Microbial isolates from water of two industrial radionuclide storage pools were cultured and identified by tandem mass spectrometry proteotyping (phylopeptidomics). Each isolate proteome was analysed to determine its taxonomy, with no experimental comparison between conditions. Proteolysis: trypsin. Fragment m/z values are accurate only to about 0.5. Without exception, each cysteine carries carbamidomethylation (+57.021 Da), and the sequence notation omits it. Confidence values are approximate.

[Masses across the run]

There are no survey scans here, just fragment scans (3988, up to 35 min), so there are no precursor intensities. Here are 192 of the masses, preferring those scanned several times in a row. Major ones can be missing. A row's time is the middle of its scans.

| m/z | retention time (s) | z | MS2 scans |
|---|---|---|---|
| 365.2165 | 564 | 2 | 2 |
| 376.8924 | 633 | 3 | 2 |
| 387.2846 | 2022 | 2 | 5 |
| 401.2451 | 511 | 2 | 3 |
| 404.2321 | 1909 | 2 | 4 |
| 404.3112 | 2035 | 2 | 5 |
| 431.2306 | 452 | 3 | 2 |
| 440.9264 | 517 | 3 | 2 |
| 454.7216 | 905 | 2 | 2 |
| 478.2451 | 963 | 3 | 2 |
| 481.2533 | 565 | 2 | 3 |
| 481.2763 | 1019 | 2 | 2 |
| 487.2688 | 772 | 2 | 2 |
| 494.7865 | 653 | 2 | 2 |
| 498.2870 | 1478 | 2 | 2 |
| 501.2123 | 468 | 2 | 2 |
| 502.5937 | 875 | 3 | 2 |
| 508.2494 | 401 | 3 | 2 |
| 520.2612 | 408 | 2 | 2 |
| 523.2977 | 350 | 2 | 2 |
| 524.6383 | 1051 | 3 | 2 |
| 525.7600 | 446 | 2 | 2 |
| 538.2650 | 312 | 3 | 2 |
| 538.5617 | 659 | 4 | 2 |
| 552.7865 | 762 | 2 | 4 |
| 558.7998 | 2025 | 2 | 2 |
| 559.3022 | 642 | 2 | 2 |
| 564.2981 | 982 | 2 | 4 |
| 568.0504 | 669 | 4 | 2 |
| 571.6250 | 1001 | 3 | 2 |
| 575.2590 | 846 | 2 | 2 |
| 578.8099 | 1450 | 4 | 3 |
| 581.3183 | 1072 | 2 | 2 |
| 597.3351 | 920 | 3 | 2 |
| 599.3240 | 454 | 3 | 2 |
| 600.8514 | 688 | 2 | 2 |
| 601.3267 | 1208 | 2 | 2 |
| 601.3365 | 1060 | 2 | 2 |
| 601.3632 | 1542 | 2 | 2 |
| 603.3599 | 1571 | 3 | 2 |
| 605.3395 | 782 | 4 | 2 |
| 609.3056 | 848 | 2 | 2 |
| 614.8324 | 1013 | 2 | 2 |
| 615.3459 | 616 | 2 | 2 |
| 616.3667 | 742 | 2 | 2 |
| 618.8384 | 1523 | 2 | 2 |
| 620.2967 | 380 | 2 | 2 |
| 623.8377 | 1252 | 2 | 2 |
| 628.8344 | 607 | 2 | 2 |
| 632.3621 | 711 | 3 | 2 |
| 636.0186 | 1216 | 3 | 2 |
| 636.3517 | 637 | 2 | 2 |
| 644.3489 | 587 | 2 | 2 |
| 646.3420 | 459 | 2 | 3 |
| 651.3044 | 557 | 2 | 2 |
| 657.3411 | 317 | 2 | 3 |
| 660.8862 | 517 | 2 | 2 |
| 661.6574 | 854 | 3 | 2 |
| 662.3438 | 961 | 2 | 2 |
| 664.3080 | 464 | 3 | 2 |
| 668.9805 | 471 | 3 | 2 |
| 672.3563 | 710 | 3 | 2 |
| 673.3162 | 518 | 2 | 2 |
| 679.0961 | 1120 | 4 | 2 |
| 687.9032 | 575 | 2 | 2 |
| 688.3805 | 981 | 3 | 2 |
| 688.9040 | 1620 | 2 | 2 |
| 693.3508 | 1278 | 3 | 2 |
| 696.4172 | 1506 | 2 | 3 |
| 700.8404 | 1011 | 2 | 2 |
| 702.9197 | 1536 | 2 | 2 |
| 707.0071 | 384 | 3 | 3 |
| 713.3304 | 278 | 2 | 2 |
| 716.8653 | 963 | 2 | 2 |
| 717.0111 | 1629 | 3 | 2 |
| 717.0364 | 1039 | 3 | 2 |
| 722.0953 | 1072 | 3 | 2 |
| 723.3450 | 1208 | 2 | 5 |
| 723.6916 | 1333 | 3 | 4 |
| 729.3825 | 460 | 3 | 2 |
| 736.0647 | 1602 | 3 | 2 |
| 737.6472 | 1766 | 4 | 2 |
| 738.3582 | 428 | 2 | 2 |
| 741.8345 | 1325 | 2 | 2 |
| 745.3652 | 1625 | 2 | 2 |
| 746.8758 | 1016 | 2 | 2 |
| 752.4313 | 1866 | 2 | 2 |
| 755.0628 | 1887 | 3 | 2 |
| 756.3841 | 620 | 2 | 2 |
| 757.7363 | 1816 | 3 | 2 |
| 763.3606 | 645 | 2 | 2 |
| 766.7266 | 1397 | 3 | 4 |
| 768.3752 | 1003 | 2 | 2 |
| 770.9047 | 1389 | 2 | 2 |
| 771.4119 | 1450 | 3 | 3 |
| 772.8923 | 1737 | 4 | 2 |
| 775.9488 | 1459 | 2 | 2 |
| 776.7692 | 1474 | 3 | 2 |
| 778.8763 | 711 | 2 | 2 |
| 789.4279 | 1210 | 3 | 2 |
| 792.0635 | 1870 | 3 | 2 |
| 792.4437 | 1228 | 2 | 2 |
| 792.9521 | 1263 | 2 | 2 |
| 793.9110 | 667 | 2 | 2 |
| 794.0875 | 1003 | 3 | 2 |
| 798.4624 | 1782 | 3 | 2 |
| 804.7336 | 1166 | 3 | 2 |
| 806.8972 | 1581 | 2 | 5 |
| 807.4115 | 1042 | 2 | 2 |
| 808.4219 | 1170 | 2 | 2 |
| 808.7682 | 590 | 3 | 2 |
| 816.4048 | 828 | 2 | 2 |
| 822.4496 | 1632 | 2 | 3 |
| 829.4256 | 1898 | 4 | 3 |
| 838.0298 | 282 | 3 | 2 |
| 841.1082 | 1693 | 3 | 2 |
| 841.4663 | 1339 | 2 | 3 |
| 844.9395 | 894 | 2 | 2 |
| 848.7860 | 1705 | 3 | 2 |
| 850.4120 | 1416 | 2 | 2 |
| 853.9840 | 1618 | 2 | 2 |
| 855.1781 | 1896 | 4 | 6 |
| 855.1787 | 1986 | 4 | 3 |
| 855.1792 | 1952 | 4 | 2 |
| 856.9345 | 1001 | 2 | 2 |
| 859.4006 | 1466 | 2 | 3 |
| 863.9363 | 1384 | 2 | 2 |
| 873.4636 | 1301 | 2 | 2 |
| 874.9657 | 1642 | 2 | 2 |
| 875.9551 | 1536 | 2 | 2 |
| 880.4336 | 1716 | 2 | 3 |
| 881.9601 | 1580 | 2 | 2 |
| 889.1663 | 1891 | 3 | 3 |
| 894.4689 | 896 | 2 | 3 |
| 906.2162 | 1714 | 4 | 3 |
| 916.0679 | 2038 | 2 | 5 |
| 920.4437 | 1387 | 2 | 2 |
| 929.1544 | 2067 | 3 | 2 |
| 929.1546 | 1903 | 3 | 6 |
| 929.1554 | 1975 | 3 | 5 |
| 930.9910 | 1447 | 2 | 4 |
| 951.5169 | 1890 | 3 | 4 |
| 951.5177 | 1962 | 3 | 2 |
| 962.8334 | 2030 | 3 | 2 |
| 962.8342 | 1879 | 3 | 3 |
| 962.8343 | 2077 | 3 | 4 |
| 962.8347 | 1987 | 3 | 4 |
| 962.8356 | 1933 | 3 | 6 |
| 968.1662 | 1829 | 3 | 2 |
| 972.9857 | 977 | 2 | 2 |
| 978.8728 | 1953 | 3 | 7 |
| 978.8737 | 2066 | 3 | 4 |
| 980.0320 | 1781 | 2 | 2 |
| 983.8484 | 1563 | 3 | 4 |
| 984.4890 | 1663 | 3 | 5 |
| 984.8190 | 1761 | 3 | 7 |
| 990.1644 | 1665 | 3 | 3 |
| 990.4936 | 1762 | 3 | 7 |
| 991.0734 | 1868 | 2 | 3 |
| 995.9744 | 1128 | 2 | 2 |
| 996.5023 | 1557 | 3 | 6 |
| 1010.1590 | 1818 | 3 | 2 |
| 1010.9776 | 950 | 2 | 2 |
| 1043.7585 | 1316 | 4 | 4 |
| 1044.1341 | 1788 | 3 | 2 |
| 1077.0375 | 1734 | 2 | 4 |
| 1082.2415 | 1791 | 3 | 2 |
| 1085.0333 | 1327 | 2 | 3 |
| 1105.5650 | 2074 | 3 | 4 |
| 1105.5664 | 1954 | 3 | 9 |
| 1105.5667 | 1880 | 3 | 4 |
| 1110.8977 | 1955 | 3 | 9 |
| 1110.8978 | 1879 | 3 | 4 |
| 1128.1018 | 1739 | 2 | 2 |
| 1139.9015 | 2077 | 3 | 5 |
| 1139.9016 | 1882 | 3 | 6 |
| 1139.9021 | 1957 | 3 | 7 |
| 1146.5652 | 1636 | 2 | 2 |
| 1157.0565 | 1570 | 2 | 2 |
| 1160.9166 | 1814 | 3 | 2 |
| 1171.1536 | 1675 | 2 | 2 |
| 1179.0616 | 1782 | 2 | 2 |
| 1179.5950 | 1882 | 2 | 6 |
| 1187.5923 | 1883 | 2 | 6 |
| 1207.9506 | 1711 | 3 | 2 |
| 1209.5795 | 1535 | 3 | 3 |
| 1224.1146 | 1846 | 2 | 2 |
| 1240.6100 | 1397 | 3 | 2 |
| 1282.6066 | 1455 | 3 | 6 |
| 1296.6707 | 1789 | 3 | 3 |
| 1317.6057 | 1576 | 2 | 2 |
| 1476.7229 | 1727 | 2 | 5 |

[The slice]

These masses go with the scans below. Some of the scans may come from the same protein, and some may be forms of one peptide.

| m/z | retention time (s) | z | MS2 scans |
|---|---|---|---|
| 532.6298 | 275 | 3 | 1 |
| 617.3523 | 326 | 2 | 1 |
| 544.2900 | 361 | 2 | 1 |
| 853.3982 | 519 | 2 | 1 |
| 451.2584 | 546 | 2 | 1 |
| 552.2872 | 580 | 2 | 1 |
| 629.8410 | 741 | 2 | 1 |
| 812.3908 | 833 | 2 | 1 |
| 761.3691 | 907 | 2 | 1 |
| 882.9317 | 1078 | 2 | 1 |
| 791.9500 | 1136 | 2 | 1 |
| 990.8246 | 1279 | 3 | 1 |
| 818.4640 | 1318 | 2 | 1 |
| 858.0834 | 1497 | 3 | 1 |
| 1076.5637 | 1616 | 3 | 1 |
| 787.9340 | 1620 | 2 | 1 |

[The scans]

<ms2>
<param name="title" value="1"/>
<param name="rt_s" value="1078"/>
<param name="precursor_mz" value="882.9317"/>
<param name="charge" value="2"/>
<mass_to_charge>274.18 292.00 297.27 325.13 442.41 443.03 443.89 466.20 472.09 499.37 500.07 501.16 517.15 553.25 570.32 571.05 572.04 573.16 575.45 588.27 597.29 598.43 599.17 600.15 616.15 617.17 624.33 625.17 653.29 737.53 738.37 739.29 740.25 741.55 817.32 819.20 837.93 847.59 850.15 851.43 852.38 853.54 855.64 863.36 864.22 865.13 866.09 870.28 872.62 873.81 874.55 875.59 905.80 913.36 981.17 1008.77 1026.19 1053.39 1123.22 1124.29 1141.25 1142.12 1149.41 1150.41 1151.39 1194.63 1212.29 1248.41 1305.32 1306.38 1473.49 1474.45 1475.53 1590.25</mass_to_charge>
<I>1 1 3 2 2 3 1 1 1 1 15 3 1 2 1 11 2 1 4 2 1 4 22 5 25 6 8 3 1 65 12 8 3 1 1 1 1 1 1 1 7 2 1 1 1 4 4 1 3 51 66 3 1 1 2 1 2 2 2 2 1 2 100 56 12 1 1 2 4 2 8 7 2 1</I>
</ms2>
Marked peaks:
| m/z | ion |
|---|---|
| 443.03 | b4-NH3 |
| 443.89 | b4-NH3 M+1 |
| 500.07 | b5-NH3 |
| 501.16 | b5-NH3 M+1 |
| 553.25 | y4 |
| 575.45 | y10++ |
| 599.17 | b6-NH3 |
| 600.15 | b6-NH3 M+1 |
| 616.15 | b6 |
| 617.17 | b6 M+1 |
| 624.33 | y5 |
| 625.17 | y5 M+1 |
| 737.53 | y14++ |
| 852.38 | y7 |
| 853.54 | y7 M+1 |
| 873.81 | parent-H2O++ |
| 1123.22 | b11-H2O |
| 1124.29 | b11-H2O M+1 |
| 1149.41 | y10 |
| 1150.41 | y10 M+1 |
| 1248.41 | y11 |
| 1305.32 | y12 |
| 1306.38 | y12 M+1 |
| 1473.49 | y14 |
| 1474.45 | y14 M+1 |
Sequence: QYPAGVPAEIDASQYR
Estimated confidence: 0.99
Source protein: Long-chain-fatty-acid--CoA ligase (fadD_2, A0A2P4RER8, Ralstonia pickettii)

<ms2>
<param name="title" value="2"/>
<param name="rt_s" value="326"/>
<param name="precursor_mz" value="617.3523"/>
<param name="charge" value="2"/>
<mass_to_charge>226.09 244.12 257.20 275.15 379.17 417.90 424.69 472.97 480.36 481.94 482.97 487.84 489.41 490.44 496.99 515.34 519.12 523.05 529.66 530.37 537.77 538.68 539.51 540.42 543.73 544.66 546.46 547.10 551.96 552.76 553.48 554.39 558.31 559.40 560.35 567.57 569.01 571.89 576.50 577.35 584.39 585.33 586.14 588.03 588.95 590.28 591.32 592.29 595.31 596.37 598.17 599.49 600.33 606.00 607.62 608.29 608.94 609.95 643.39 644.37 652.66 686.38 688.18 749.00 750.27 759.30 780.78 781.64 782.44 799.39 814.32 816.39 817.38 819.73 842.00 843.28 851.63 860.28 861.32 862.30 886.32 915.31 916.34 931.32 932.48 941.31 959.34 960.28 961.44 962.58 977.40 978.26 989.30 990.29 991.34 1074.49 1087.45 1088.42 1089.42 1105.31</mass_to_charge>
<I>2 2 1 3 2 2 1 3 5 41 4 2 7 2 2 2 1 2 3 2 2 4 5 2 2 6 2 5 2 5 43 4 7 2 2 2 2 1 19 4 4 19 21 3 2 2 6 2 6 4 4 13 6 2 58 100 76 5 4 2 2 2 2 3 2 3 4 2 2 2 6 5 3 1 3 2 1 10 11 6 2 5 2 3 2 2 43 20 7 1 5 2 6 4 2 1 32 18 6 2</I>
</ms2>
Marked peaks:
| m/z | ion |
|---|---|
| 275.15 | y2 |
| 481.94 | y8++ |
| 591.32 | b5 |
| 592.29 | b5 M+1 |
| 608.29 | parent-H2O++ |
| 643.39 | y6 |
| 644.37 | y6 M+1 |
| 759.30 | b7 |
| 860.28 | b8 |
| 941.31 | b9-H2O |
| 959.34 | b9 |
| 960.28 | b9 M+1 |
| 1087.45 | b10 |
| 1088.42 | b10 M+1 |
Sequence: AAEYRPATVKK
Estimated confidence: 0.99
Source protein: Periplasmic chaperone PpiD (DEE74_12730, A0AAW4Q4W4, Ralstonia pickettii)

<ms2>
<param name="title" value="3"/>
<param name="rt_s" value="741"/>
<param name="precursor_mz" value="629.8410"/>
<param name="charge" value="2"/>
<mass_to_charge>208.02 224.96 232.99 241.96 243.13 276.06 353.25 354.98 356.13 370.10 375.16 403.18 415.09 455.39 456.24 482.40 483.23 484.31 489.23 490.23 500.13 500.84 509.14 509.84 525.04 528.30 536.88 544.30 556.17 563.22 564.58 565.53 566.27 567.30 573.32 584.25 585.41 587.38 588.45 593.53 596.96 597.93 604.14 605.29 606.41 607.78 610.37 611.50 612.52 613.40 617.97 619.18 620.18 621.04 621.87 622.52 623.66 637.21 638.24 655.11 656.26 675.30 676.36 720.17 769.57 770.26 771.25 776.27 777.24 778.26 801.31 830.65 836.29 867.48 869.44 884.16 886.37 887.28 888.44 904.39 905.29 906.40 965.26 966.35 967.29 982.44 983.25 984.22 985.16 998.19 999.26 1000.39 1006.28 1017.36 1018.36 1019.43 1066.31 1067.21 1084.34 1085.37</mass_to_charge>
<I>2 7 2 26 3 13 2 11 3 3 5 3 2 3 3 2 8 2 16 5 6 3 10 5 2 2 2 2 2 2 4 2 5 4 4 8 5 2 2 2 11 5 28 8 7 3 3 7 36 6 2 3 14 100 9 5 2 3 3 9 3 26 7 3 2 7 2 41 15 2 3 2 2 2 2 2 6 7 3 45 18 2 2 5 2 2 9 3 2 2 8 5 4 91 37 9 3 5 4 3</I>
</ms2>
Marked peaks:
| m/z | ion |
|---|---|
| 224.96 | b2-NH3 |
| 241.96 | b2 |
| 276.06 | y2 |
| 354.98 | b3 |
| 356.13 | b3 M+1 |
| 375.16 | y3 |
| 483.23 | b4 |
| 484.31 | b4 M+1 |
| 489.23 | y4 |
| 490.23 | y4 M+1 |
| 509.14 | y9++ |
| 566.27 | b5-H2O |
| 584.25 | b5 |
| 604.14 | y5 |
| 605.29 | y5 M+1 |
| 621.04 | parent-H2O++ |
| 637.21 | b6-H2O |
| 638.24 | b6-NH3 |
| 655.11 | b6 |
| 656.26 | b6 M+1 |
| 675.30 | y6 |
| 676.36 | y6 M+1 |
| 770.26 | b7 |
| 771.25 | b7 M+1 |
| 776.27 | y7 |
| 777.24 | y7 M+1 |
| 886.37 | y8-H2O |
| 887.28 | y8-NH3 |
| 888.44 | y8-NH3 M+1 |
| 904.39 | y8 |
| 905.29 | y8 M+1 |
| 966.35 | b9-NH3 |
| 967.29 | b9-NH3 M+1 |
| 983.25 | b9 |
| 984.22 | b9 M+1 |
| 1017.36 | y9 |
| 1018.36 | y9 M+1 |
| 1084.34 | b10 |
| 1085.37 | b10 M+1 |
Sequence: LQIQTADNVTR
Estimated confidence: 0.99
Source protein: Periplasmic chaperone PpiD (DEE74_12730, A0AAW4Q4W4, Ralstonia pickettii)

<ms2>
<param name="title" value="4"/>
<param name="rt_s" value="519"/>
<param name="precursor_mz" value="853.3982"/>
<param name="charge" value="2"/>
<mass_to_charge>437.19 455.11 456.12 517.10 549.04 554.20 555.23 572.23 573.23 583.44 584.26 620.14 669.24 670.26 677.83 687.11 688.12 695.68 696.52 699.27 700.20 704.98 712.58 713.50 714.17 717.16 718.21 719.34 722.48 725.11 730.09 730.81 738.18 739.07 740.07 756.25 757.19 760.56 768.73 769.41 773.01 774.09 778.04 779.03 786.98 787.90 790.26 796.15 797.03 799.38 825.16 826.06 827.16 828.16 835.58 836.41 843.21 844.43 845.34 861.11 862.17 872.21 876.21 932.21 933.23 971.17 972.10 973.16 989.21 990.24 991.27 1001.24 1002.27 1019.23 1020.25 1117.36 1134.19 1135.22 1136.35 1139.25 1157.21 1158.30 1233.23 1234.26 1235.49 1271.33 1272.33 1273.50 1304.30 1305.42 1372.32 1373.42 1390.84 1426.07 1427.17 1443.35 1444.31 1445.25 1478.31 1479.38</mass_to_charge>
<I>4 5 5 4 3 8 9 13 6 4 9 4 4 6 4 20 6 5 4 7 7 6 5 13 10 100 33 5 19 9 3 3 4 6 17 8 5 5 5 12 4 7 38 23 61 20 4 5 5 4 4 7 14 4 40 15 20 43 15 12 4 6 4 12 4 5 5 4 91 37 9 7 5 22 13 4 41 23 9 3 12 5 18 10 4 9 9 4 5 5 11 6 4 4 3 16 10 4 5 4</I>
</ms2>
Marked peaks:
| m/z | ion |
|---|---|
| 455.11 | b5-H2O |
| 549.04 | y5 |
| 554.20 | b6-H2O |
| 555.23 | b6-NH3 |
| 572.23 | b6 |
| 573.23 | b6 M+1 |
| 620.14 | y6 |
| 669.24 | b7-H2O |
| 687.11 | b7 |
| 688.12 | b7 M+1 |
| 717.16 | y7 |
| 718.21 | y7 M+1 |
| 756.25 | b8-H2O |
| 774.09 | b8 |
| 786.98 | b16++ |
| 827.16 | y8-H2O |
| 843.21 | b9-H2O |
| 844.43 | parent-H2O++ |
| 861.11 | b9 |
| 862.17 | b9 M+1 |
| 932.21 | y9 |
| 933.23 | y9 M+1 |
| 971.17 | b10-H2O |
| 989.21 | b10 |
| 990.24 | b10 M+1 |
| 1001.24 | y10-H2O |
| 1019.23 | y10 |
| 1020.25 | y10 M+1 |
| 1134.19 | y11 |
| 1135.22 | y11 M+1 |
| 1157.21 | b12 |
| 1158.30 | b12 M+1 |
| 1233.23 | y12 |
| 1234.26 | y12 M+1 |
| 1271.33 | b13 |
| 1272.33 | b13 M+1 |
| 1304.30 | y13 |
| 1305.42 | y13 M+1 |
| 1372.32 | b14 |
| 1443.35 | b15 |
| 1444.31 | b15 M+1 |
| 1478.31 | y15 |
| 1479.38 | y15 M+1 |
Sequence: INSSAVDSSKPANTAED
Estimated confidence: 0.99
Source protein: Periplasmic chaperone PpiD (DEE74_12730, A0AAW4Q4W4, Ralstonia pickettii)

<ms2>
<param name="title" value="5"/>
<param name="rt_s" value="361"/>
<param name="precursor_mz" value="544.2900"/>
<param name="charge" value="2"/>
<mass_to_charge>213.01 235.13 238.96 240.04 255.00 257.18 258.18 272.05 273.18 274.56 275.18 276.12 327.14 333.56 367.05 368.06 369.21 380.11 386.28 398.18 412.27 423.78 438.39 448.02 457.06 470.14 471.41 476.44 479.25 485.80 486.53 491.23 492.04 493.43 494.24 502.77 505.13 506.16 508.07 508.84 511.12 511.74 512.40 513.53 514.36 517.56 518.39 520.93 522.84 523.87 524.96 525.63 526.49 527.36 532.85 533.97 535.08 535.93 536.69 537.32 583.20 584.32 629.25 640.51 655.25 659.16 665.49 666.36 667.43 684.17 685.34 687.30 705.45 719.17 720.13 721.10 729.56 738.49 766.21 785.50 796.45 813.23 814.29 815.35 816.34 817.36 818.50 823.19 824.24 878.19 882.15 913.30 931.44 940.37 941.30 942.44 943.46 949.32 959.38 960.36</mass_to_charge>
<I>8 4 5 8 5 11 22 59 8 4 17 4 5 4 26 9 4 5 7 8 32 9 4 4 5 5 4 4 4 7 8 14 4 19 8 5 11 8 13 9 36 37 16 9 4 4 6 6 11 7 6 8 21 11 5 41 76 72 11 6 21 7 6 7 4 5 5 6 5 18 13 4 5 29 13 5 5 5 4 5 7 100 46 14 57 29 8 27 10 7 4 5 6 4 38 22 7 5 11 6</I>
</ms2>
Marked peaks:
| m/z | ion |
|---|---|
| 255.00 | b2-NH3 |
| 272.05 | b2 |
| 275.18 | y2 |
| 470.14 | b4 |
| 505.13 | y4 |
| 535.08 | parent-H2O++ |
| 583.20 | b5 |
| 584.32 | b5 M+1 |
| 684.17 | b6 |
| 719.17 | y6 |
| 720.13 | y6 M+1 |
| 813.23 | b7 |
| 814.29 | b7 M+1 |
| 816.34 | y7 |
| 817.36 | y7 M+1 |
| 931.44 | y8 |
| 941.30 | b8 |
| 942.44 | b8 M+1 |
Sequence: RDPTLTEQK
Estimated confidence: 0.99
Source protein: Long-chain-fatty-acid--CoA ligase (fadD_2, A0A2P4RER8, Ralstonia pickettii)

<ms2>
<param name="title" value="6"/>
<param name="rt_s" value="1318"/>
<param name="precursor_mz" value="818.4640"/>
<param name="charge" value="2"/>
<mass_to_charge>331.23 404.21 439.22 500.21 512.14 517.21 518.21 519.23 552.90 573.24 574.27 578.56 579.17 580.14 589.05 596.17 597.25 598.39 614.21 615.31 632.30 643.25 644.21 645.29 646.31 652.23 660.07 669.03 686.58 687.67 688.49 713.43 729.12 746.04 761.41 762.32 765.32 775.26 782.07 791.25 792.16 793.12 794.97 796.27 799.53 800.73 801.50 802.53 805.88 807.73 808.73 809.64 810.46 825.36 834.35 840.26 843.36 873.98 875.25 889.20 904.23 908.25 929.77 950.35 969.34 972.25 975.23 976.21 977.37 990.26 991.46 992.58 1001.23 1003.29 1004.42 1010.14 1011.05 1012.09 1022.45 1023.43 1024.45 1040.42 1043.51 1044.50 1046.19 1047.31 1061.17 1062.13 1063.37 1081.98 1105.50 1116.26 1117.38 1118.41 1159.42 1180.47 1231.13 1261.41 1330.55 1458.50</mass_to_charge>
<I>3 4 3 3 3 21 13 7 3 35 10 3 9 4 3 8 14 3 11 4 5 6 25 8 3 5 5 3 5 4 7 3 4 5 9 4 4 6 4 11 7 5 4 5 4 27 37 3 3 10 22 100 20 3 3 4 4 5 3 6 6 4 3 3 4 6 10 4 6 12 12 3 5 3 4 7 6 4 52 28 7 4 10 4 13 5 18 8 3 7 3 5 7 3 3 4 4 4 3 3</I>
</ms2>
Marked peaks:
| m/z | ion |
|---|---|
| 439.22 | b4-NH3 |
| 573.24 | y5 |
| 574.27 | y5 M+1 |
| 596.17 | b6-H2O |
| 597.25 | b6-NH3 |
| 598.39 | b6-NH3 M+1 |
| 614.21 | b6 |
| 615.31 | b6 M+1 |
| 791.25 | b8-NH3 |
| 792.16 | b8-NH3 M+1 |
| 809.64 | parent-H2O++ |
| 950.35 | b10 |
| 1022.45 | y10 |
| 1023.43 | y10 M+1 |
| 1105.50 | y11-H2O |
| 1330.55 | b14-H2O |
Sequence: QQAQGTPPAALTAILR
Estimated confidence: 0.90
Source protein: Periplasmic chaperone PpiD (DEE74_12730, A0AAW4Q4W4, Ralstonia pickettii)

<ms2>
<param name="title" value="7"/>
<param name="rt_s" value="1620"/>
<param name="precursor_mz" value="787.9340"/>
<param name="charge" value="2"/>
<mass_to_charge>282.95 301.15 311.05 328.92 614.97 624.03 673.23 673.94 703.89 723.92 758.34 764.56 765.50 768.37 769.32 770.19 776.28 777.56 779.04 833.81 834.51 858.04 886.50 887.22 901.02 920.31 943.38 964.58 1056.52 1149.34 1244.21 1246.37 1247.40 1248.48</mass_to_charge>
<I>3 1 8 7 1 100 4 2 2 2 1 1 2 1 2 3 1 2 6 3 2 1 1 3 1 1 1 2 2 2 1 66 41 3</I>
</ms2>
Marked peaks:
| m/z | ion |
|---|---|
| 311.05 | b4-H2O |
| 328.92 | b4 |
| 624.03 | y11++ |
| 673.23 | y12++ |
| 723.92 | y13++ |
| 887.22 | y8-H2O |
| 1149.34 | y10 |
| 1246.37 | y11 |
| 1247.40 | y11 M+1 |
Sequence: GATVPPFENALFALK
Estimated confidence: 0.90
Source protein: Periplasmic chaperone PpiD (DEE74_12730, A0AAW4Q4W4, Ralstonia pickettii)

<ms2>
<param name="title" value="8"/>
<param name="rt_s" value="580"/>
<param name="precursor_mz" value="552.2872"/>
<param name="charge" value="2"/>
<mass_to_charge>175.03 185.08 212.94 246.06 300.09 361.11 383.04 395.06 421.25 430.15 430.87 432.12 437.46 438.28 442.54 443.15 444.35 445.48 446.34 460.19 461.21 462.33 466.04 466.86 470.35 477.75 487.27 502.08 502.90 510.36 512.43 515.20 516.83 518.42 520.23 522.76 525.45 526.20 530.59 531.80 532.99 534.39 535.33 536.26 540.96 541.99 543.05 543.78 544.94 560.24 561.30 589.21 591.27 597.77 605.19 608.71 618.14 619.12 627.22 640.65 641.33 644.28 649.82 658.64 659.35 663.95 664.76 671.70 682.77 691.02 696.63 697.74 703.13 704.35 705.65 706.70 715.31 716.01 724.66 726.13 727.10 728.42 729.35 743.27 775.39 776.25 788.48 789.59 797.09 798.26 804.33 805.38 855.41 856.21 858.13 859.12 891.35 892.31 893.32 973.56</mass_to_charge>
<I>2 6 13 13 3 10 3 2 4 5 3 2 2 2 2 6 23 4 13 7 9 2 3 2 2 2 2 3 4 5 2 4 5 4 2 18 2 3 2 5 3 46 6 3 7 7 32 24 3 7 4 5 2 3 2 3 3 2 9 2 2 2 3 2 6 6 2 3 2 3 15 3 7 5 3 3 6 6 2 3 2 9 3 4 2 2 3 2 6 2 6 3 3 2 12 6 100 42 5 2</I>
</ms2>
Marked peaks:
| m/z | ion |
|---|---|
| 175.03 | y1 |
| 185.08 | a2 |
| 212.94 | b2 |
| 246.06 | y2 |
| 300.09 | b3 |
| 361.11 | y3 |
| 443.15 | y4-NH3 |
| 446.34 | y8++ |
| 460.19 | y4 |
| 515.20 | b5 |
| 543.05 | parent-H2O++ |
| 589.21 | y5 |
| 627.22 | b6-NH3 |
| 644.28 | b6 |
| 743.27 | b7 |
| 804.33 | y7 |
| 805.38 | y7 M+1 |
| 891.35 | y8 |
| 892.31 | y8 M+1 |
Sequence: VISTNEVDAR
Estimated confidence: 0.99
Source protein: Periplasmic chaperone PpiD (DEE74_12730, A0AAW4Q4W4, Ralstonia pickettii)

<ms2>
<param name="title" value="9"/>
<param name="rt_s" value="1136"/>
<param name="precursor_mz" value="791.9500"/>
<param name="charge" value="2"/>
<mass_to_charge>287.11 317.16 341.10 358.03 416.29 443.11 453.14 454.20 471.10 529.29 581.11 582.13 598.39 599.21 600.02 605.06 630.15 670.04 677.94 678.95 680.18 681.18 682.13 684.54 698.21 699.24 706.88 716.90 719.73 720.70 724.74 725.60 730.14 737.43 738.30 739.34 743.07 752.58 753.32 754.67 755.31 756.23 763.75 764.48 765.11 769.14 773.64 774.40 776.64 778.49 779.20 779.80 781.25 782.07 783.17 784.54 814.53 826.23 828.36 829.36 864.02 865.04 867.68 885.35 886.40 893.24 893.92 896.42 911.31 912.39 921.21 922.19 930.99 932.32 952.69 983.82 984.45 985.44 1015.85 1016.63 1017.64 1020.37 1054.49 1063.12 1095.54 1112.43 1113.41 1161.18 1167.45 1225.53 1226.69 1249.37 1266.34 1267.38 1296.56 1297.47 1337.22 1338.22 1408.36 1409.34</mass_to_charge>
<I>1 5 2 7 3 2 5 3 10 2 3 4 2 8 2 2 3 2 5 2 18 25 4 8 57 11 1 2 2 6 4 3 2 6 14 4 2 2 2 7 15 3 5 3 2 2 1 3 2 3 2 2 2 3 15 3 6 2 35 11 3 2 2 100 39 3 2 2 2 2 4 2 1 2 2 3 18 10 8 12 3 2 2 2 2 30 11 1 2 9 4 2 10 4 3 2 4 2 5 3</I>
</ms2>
Marked peaks:
| m/z | ion |
|---|---|
| 317.16 | y3 |
| 358.03 | b4 |
| 453.14 | b5-H2O |
| 471.10 | b5 |
| 529.29 | y5 |
| 581.11 | b6-H2O |
| 582.13 | b6-NH3 |
| 599.21 | b6 |
| 600.02 | b6 M+1 |
| 630.15 | y6 |
| 680.18 | b7-H2O |
| 681.18 | b7-NH3 |
| 682.13 | b7-NH3 M+1 |
| 684.54 | y14++ |
| 698.21 | b7 |
| 699.24 | b7 M+1 |
| 738.30 | b8-NH3 |
| 739.34 | b8-NH3 M+1 |
| 755.31 | b8 |
| 756.23 | b8 M+1 |
| 828.36 | y8 |
| 829.36 | y8 M+1 |
| 885.35 | y9 |
| 886.40 | y9 M+1 |
| 984.45 | y10 |
| 985.44 | y10 M+1 |
| 1112.43 | y11 |
| 1113.41 | y11 M+1 |
| 1167.45 | b12 |
| 1225.53 | y12 |
| 1226.69 | y12 M+1 |
| 1296.56 | y13 |
| 1297.47 | y13 M+1 |
Sequence: NTAAIQVGPTTLVAAR
Estimated confidence: 0.99
Source protein: Periplasmic chaperone PpiD (DEE74_12730, A0AAW4Q4W4, Ralstonia pickettii)

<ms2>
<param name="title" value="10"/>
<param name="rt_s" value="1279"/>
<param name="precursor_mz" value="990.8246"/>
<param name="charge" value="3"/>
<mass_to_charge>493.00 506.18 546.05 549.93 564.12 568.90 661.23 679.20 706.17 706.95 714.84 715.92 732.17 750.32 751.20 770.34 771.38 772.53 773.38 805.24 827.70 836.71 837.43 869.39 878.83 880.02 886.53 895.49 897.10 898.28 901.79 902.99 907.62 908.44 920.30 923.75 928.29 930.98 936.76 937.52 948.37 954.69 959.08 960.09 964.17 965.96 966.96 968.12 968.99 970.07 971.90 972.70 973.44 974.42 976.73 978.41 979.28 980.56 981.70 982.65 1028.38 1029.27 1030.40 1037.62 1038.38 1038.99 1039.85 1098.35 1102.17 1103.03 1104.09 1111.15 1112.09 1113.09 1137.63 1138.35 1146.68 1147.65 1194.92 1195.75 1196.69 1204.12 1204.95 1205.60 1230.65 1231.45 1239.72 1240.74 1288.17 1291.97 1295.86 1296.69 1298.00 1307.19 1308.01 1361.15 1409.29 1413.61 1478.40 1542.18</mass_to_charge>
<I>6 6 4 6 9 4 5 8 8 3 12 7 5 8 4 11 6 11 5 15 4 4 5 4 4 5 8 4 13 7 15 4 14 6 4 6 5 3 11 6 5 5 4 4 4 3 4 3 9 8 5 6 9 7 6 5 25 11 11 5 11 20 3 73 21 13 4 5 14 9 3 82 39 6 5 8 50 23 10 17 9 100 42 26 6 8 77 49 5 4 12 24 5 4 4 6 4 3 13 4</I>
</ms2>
Marked peaks:
| m/z | ion |
|---|---|
| 564.12 | b5 |
| 679.20 | b6 |
| 750.32 | b7 |
| 751.20 | b7 M+1 |
| 770.34 | y7 |
| 771.38 | y7 M+1 |
| 772.53 | y14++ |
| 886.53 | y16++ |
| 907.62 | y25+++ |
| 980.56 | b18++ |
| 1037.62 | y19++ |
| 1098.35 | b10 |
| 1102.17 | y20-H2O++ |
| 1111.15 | y20++ |
| 1146.68 | y21++ |
| 1195.75 | y11-H2O or y22-NH3++ |
| 1204.12 | y22++ |
| 1239.72 | y23++ |
Sequence: YSELADAFSNTVEDQSDSLKPVADKLK
Estimated confidence: 0.99
Source protein: Periplasmic chaperone PpiD (DEE74_12730, A0AAW4Q4W4, Ralstonia pickettii)

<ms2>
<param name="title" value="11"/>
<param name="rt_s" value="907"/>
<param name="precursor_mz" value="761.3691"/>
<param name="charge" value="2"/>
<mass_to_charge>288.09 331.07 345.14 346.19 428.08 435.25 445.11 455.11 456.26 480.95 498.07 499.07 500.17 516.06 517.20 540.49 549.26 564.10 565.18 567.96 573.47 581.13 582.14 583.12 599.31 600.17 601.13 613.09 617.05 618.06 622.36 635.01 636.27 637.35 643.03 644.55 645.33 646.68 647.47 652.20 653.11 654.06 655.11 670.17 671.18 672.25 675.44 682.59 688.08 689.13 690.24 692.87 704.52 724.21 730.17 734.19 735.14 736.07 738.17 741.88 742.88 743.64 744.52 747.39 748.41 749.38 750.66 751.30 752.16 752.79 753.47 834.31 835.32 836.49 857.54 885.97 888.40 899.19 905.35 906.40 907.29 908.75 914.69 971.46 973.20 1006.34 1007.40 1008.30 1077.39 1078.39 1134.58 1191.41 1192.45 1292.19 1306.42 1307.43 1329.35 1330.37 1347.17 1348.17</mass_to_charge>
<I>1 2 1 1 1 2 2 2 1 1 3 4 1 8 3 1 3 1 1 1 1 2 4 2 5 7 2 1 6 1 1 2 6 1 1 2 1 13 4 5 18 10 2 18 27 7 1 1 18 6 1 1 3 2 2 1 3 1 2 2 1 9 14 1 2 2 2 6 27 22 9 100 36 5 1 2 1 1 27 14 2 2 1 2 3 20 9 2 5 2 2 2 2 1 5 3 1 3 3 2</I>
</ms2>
Marked peaks:
| m/z | ion |
|---|---|
| 435.25 | y3 |
| 498.07 | b5-H2O |
| 499.07 | b5-NH3 |
| 500.17 | b5-NH3 M+1 |
| 516.06 | b5 |
| 517.20 | b5 M+1 |
| 549.26 | y4 |
| 599.31 | b6-H2O |
| 600.17 | b6-NH3 |
| 601.13 | b6-NH3 M+1 |
| 617.05 | b6 |
| 618.06 | b6 M+1 |
| 636.27 | y5 |
| 637.35 | y5 M+1 |
| 670.17 | b7-H2O |
| 671.18 | b7-NH3 |
| 672.25 | b7-NH3 M+1 |
| 688.08 | b7 |
| 689.13 | b7 M+1 |
| 752.16 | parent-H2O++ |
| 834.31 | y7 |
| 835.32 | y7 M+1 |
| 905.35 | y8 |
| 906.40 | y8 M+1 |
| 973.20 | b10 |
| 1006.34 | y9 |
| 1007.40 | y9 M+1 |
| 1077.39 | y10 |
| 1078.39 | y10 M+1 |
| 1306.42 | y12 |
| 1307.43 | y12 M+1 |
| 1330.37 | b13-NH3 |
Sequence: SQDNATAPTSNFLR
Estimated confidence: 0.99
Source protein: Glutamine--tRNA ligase (glnS, B2U846, Ralstonia pickettii)

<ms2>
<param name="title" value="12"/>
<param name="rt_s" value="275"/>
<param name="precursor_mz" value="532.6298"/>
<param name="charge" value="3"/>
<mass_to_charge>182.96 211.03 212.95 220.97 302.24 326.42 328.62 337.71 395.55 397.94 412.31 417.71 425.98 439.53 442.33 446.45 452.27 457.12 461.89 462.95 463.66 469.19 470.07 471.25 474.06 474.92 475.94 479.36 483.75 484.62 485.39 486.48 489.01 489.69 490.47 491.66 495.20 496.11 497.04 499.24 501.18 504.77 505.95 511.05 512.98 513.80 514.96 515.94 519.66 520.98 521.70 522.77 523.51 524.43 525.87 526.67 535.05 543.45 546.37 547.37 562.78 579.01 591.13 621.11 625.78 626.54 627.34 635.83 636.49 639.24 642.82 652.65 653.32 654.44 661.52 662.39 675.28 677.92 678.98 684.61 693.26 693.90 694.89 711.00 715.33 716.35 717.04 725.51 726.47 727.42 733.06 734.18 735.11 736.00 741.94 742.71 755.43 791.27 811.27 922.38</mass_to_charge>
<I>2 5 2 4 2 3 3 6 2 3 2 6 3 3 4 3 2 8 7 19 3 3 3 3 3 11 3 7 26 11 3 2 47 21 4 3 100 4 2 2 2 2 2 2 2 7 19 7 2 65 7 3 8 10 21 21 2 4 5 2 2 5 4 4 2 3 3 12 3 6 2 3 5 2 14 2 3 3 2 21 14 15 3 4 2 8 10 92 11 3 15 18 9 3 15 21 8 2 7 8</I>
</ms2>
Marked peaks:
| m/z | ion |
|---|---|
| 462.95 | y13+++ |
| 495.20 | y14+++ |
| 525.87 | b10++ |
| 526.67 | parent-H2O+++ |
| 546.37 | y5 |
| 547.37 | y5 M+1 |
| 635.83 | y12++ |
| 661.52 | b13++ |
| 684.61 | y13-H2O++ |
| 693.26 | y13++ |
| 725.51 | b14++ |
| 733.06 | y14-H2O++ |
| 741.94 | y14++ |
| 922.38 | b9 |
Sequence: LPDNAKPADKEAAKK
Estimated confidence: 0.99
Source protein: Periplasmic chaperone PpiD (DEE74_12730, A0AAW4Q4W4, Ralstonia pickettii)

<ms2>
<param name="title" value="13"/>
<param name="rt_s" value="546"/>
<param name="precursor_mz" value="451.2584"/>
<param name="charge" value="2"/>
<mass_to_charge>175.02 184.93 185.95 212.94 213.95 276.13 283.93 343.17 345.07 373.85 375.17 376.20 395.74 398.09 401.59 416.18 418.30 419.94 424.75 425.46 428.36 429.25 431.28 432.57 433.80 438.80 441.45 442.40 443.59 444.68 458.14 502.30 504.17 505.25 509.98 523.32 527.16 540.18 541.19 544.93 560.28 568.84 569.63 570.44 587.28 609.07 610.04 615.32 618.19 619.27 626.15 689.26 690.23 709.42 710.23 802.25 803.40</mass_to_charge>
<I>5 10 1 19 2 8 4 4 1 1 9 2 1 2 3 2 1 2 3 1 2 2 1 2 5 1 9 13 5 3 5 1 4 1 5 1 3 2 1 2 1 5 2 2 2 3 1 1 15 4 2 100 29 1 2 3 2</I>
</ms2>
Marked peaks:
| m/z | ion |
|---|---|
| 175.02 | y1 |
| 184.93 | a2 |
| 212.94 | b2 |
| 276.13 | y2 |
| 375.17 | y3 |
| 376.20 | y3 M+1 |
| 401.59 | y7++ |
| 442.40 | parent-H2O++ |
| 504.17 | y4 |
| 505.25 | y4 M+1 |
| 527.16 | b5 |
| 618.19 | y5 |
| 619.27 | y5 M+1 |
| 626.15 | b6 |
| 689.26 | y6 |
| 690.23 | y6 M+1 |
| 802.25 | y7 |
| 803.40 | y7 M+1 |
Sequence: VLANEVTR
Estimated confidence: 0.99
Source protein: Periplasmic chaperone PpiD (DEE74_12730, A0AAW4Q4W4, Ralstonia pickettii)

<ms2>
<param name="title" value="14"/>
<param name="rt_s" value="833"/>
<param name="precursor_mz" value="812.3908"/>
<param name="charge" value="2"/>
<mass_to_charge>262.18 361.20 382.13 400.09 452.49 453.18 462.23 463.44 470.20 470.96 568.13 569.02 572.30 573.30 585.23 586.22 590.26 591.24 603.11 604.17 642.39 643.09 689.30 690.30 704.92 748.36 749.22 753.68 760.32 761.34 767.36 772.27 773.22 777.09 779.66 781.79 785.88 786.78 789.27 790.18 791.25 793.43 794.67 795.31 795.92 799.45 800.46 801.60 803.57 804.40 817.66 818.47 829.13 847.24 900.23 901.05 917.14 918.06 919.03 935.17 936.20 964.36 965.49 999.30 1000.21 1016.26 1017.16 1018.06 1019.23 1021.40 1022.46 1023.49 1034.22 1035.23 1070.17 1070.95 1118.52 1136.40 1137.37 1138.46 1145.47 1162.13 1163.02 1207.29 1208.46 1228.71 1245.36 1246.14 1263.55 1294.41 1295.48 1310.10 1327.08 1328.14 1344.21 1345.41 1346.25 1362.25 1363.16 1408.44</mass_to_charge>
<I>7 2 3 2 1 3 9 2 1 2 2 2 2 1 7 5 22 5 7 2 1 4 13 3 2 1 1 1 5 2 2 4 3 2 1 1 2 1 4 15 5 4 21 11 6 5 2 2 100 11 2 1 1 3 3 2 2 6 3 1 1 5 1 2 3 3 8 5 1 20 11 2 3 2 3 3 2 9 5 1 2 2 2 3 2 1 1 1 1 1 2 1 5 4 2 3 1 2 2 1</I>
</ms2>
Marked peaks:
| m/z | ion |
|---|---|
| 262.18 | y2 |
| 361.20 | y3 |
| 462.23 | y4 |
| 585.23 | b6-H2O |
| 590.26 | y5 |
| 591.24 | y5 M+1 |
| 603.11 | b6 |
| 643.09 | b7-NH3 |
| 689.30 | y6 |
| 690.30 | y6 M+1 |
| 704.92 | y14++ |
| 760.32 | y7 |
| 761.34 | y7 M+1 |
| 789.27 | b8-H2O |
| 790.18 | b8-NH3 |
| 791.25 | b8-NH3 M+1 |
| 803.57 | parent-H2O++ |
| 847.24 | b9-NH3 |
| 964.36 | y9 |
| 965.49 | y9 M+1 |
| 1016.26 | b11-H2O |
| 1021.40 | y10 |
| 1022.46 | y10 M+1 |
| 1034.22 | b11 |
| 1035.23 | b11 M+1 |
| 1136.40 | y11 |
| 1137.37 | y11 M+1 |
| 1345.41 | b14-NH3 |
| 1346.25 | b14-NH3 M+1 |
Sequence: QSNSADGFGAVQTVSR
Estimated confidence: 0.99
Source protein: Periplasmic chaperone PpiD (DEE74_12730, A0AAW4Q4W4, Ralstonia pickettii)

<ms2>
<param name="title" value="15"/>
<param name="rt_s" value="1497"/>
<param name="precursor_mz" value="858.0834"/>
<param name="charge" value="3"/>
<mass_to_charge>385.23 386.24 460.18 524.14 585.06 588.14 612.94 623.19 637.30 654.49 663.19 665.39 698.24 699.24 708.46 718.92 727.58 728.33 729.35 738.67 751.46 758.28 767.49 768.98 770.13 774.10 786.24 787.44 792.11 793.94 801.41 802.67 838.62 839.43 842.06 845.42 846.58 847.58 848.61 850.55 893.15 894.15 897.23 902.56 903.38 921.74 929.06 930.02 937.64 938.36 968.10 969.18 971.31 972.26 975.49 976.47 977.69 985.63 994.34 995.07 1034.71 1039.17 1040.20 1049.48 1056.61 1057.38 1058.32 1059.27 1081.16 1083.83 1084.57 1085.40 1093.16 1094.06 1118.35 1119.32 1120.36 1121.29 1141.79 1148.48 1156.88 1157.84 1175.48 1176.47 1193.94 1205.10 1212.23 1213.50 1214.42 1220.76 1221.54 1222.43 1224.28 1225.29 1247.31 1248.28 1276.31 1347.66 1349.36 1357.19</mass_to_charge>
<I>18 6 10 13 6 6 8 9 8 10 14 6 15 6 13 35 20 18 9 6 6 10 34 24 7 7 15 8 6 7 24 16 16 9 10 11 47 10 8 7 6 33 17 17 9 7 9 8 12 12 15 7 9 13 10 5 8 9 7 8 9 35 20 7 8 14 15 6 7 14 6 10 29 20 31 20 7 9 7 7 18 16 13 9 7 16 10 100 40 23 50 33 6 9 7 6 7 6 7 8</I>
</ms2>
Marked peaks:
| m/z | ion |
|---|---|
| 460.18 | y4 |
| 585.06 | b6 |
| 612.94 | b13++ |
| 623.19 | y5 |
| 663.19 | b14++ |
| 698.24 | b7 |
| 699.24 | b7 M+1 |
| 718.92 | b15-H2O++ |
| 727.58 | b15++ |
| 738.67 | y12++ |
| 767.49 | y13++ |
| 786.24 | y6 |
| 801.41 | b16++ |
| 802.67 | y14++ |
| 838.62 | y15++ |
| 894.15 | b18++ |
| 897.23 | b9 |
| 902.56 | y16++ |
| 937.64 | y17++ |
| 968.10 | b10 |
| 969.18 | b10 M+1 |
| 971.31 | y8 |
| 975.49 | b19++ |
| 994.34 | y18++ |
| 1039.17 | b11 |
| 1040.20 | b11 M+1 |
| 1058.32 | y19++ |
| 1118.35 | y9 |
| 1119.32 | y9 M+1 |
| 1121.29 | b21++ |
| 1156.88 | b22++ |
| 1213.50 | b23++ |
| 1224.28 | b13 |
| 1247.31 | y10 |
| 1248.28 | y10 M+1 |
Sequence: AADAQQLAQAAGQTEFNAYYEALK
Estimated confidence: 0.99
Source protein: Periplasmic chaperone PpiD (DEE74_12730, A0AAW4Q4W4, Ralstonia pickettii)

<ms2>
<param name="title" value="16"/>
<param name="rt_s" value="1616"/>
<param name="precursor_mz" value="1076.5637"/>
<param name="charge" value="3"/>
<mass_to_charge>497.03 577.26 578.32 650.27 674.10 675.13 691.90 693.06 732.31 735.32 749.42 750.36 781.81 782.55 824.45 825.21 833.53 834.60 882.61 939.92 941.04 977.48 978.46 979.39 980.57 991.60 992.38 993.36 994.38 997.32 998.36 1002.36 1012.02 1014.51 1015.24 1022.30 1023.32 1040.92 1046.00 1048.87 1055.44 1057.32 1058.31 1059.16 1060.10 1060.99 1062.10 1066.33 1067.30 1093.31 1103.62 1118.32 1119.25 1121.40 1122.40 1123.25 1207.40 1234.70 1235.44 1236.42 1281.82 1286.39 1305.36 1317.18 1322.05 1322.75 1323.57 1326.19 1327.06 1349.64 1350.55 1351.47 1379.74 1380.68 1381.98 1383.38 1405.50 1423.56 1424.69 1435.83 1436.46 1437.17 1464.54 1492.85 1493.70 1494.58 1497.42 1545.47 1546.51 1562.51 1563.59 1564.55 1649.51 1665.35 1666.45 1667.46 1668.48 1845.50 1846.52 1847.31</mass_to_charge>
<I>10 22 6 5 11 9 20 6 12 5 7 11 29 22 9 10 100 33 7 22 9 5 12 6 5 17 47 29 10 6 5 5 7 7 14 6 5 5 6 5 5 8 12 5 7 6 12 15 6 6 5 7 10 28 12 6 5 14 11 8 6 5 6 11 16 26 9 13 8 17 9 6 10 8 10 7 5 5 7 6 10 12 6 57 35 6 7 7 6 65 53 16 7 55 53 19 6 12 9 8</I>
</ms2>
Marked peaks:
| m/z | ion |
|---|---|
| 577.26 | y5 |
| 578.32 | y5 M+1 |
| 691.90 | y12++ |
| 732.31 | b14++ |
| 735.32 | y7 |
| 781.81 | b15++ |
| 824.45 | y15-H2O++ |
| 833.53 | y15++ |
| 939.92 | y17++ |
| 992.38 | y9 |
| 993.36 | y9 M+1 |
| 997.32 | y18++ |
| 1121.40 | y10 |
| 1122.40 | y10 M+1 |
| 1234.70 | b12 |
| 1235.44 | y11 |
| 1236.42 | y11 M+1 |
| 1317.18 | b25-H2O++ |
| 1322.05 | y24++ |
| 1326.19 | b25++ |
| 1349.64 | b13 |
| 1350.55 | b13 M+1 |
| 1379.74 | y25++ |
| 1436.46 | y26++ |
| 1492.85 | b28++ |
| 1497.42 | y13 |
Sequence: SVAVLDPVKLVLDNVPADFNEPCSAPVHPK
Estimated confidence: 0.99
Source protein: Glutamine--tRNA ligase (glnS, B2U846, Ralstonia pickettii)

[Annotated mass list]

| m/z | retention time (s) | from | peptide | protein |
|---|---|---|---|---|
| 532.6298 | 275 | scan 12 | LPDNAKPADKEAAKK | Periplasmic chaperone PpiD (A0AAW4Q4W4) |
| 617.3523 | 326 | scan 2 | AAEYRPATVKK | Periplasmic chaperone PpiD (A0AAW4Q4W4) |
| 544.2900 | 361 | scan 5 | RDPTLTEQK | Long-chain-fatty-acid--CoA ligase (A0A2P4RER8) |
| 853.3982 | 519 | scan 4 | INSSAVDSSKPANTAED | Periplasmic chaperone PpiD (A0AAW4Q4W4) |
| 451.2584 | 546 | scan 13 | VLANEVTR | Periplasmic chaperone PpiD (A0AAW4Q4W4) |
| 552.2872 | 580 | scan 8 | VISTNEVDAR | Periplasmic chaperone PpiD (A0AAW4Q4W4) |
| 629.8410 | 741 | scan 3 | LQIQTADNVTR | Periplasmic chaperone PpiD (A0AAW4Q4W4) |
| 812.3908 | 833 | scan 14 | QSNSADGFGAVQTVSR | Periplasmic chaperone PpiD (A0AAW4Q4W4) |
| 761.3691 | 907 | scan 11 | SQDNATAPTSNFLR | glnS |
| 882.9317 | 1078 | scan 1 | QYPAGVPAEIDASQYR | Long-chain-fatty-acid--CoA ligase (A0A2P4RER8) |
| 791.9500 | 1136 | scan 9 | NTAAIQVGPTTLVAAR | Periplasmic chaperone PpiD (A0AAW4Q4W4) |
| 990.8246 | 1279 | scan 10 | YSELADAFSNTVEDQSDSLKPVADKLK | Periplasmic chaperone PpiD (A0AAW4Q4W4) |
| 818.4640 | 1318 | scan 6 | QQAQGTPPAALTAILR | Periplasmic chaperone PpiD (A0AAW4Q4W4) |
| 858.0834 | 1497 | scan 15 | AADAQQLAQAAGQTEFNAYYEALK | Periplasmic chaperone PpiD (A0AAW4Q4W4) |
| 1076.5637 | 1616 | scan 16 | SVAVLDPVKLVLDNVPADFNEPCSAPVHPK | glnS |
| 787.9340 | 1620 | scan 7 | GATVPPFENALFALK | Periplasmic chaperone PpiD (A0AAW4Q4W4) |

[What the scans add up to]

- Scans 1 and 5: 2 peptides of Long-chain-fatty-acid--CoA ligase (fadD_2, A0A2P4RER8, Ralstonia pickettii). These scans cover residues 8-23 and 515-523 of its 569 residues.
- Scans 2, 3, 4, 6, 7, 8, 9, 10, 12, 13, 14 and 15: 12 peptides of Periplasmic chaperone PpiD (DEE74_12730, A0AAW4Q4W4, Ralstonia pickettii). These scans cover residues 49-58, 97-104, 281-295, 337-351, 402-439, 470-496, 530-561, 600-623 and 630-646 of its 646 residues.
- Scans 11 and 16: 2 peptides of Glutamine--tRNA ligase (glnS, B2U846, Ralstonia pickettii). These scans cover residues 2-15 and 365-394 of its 576 residues.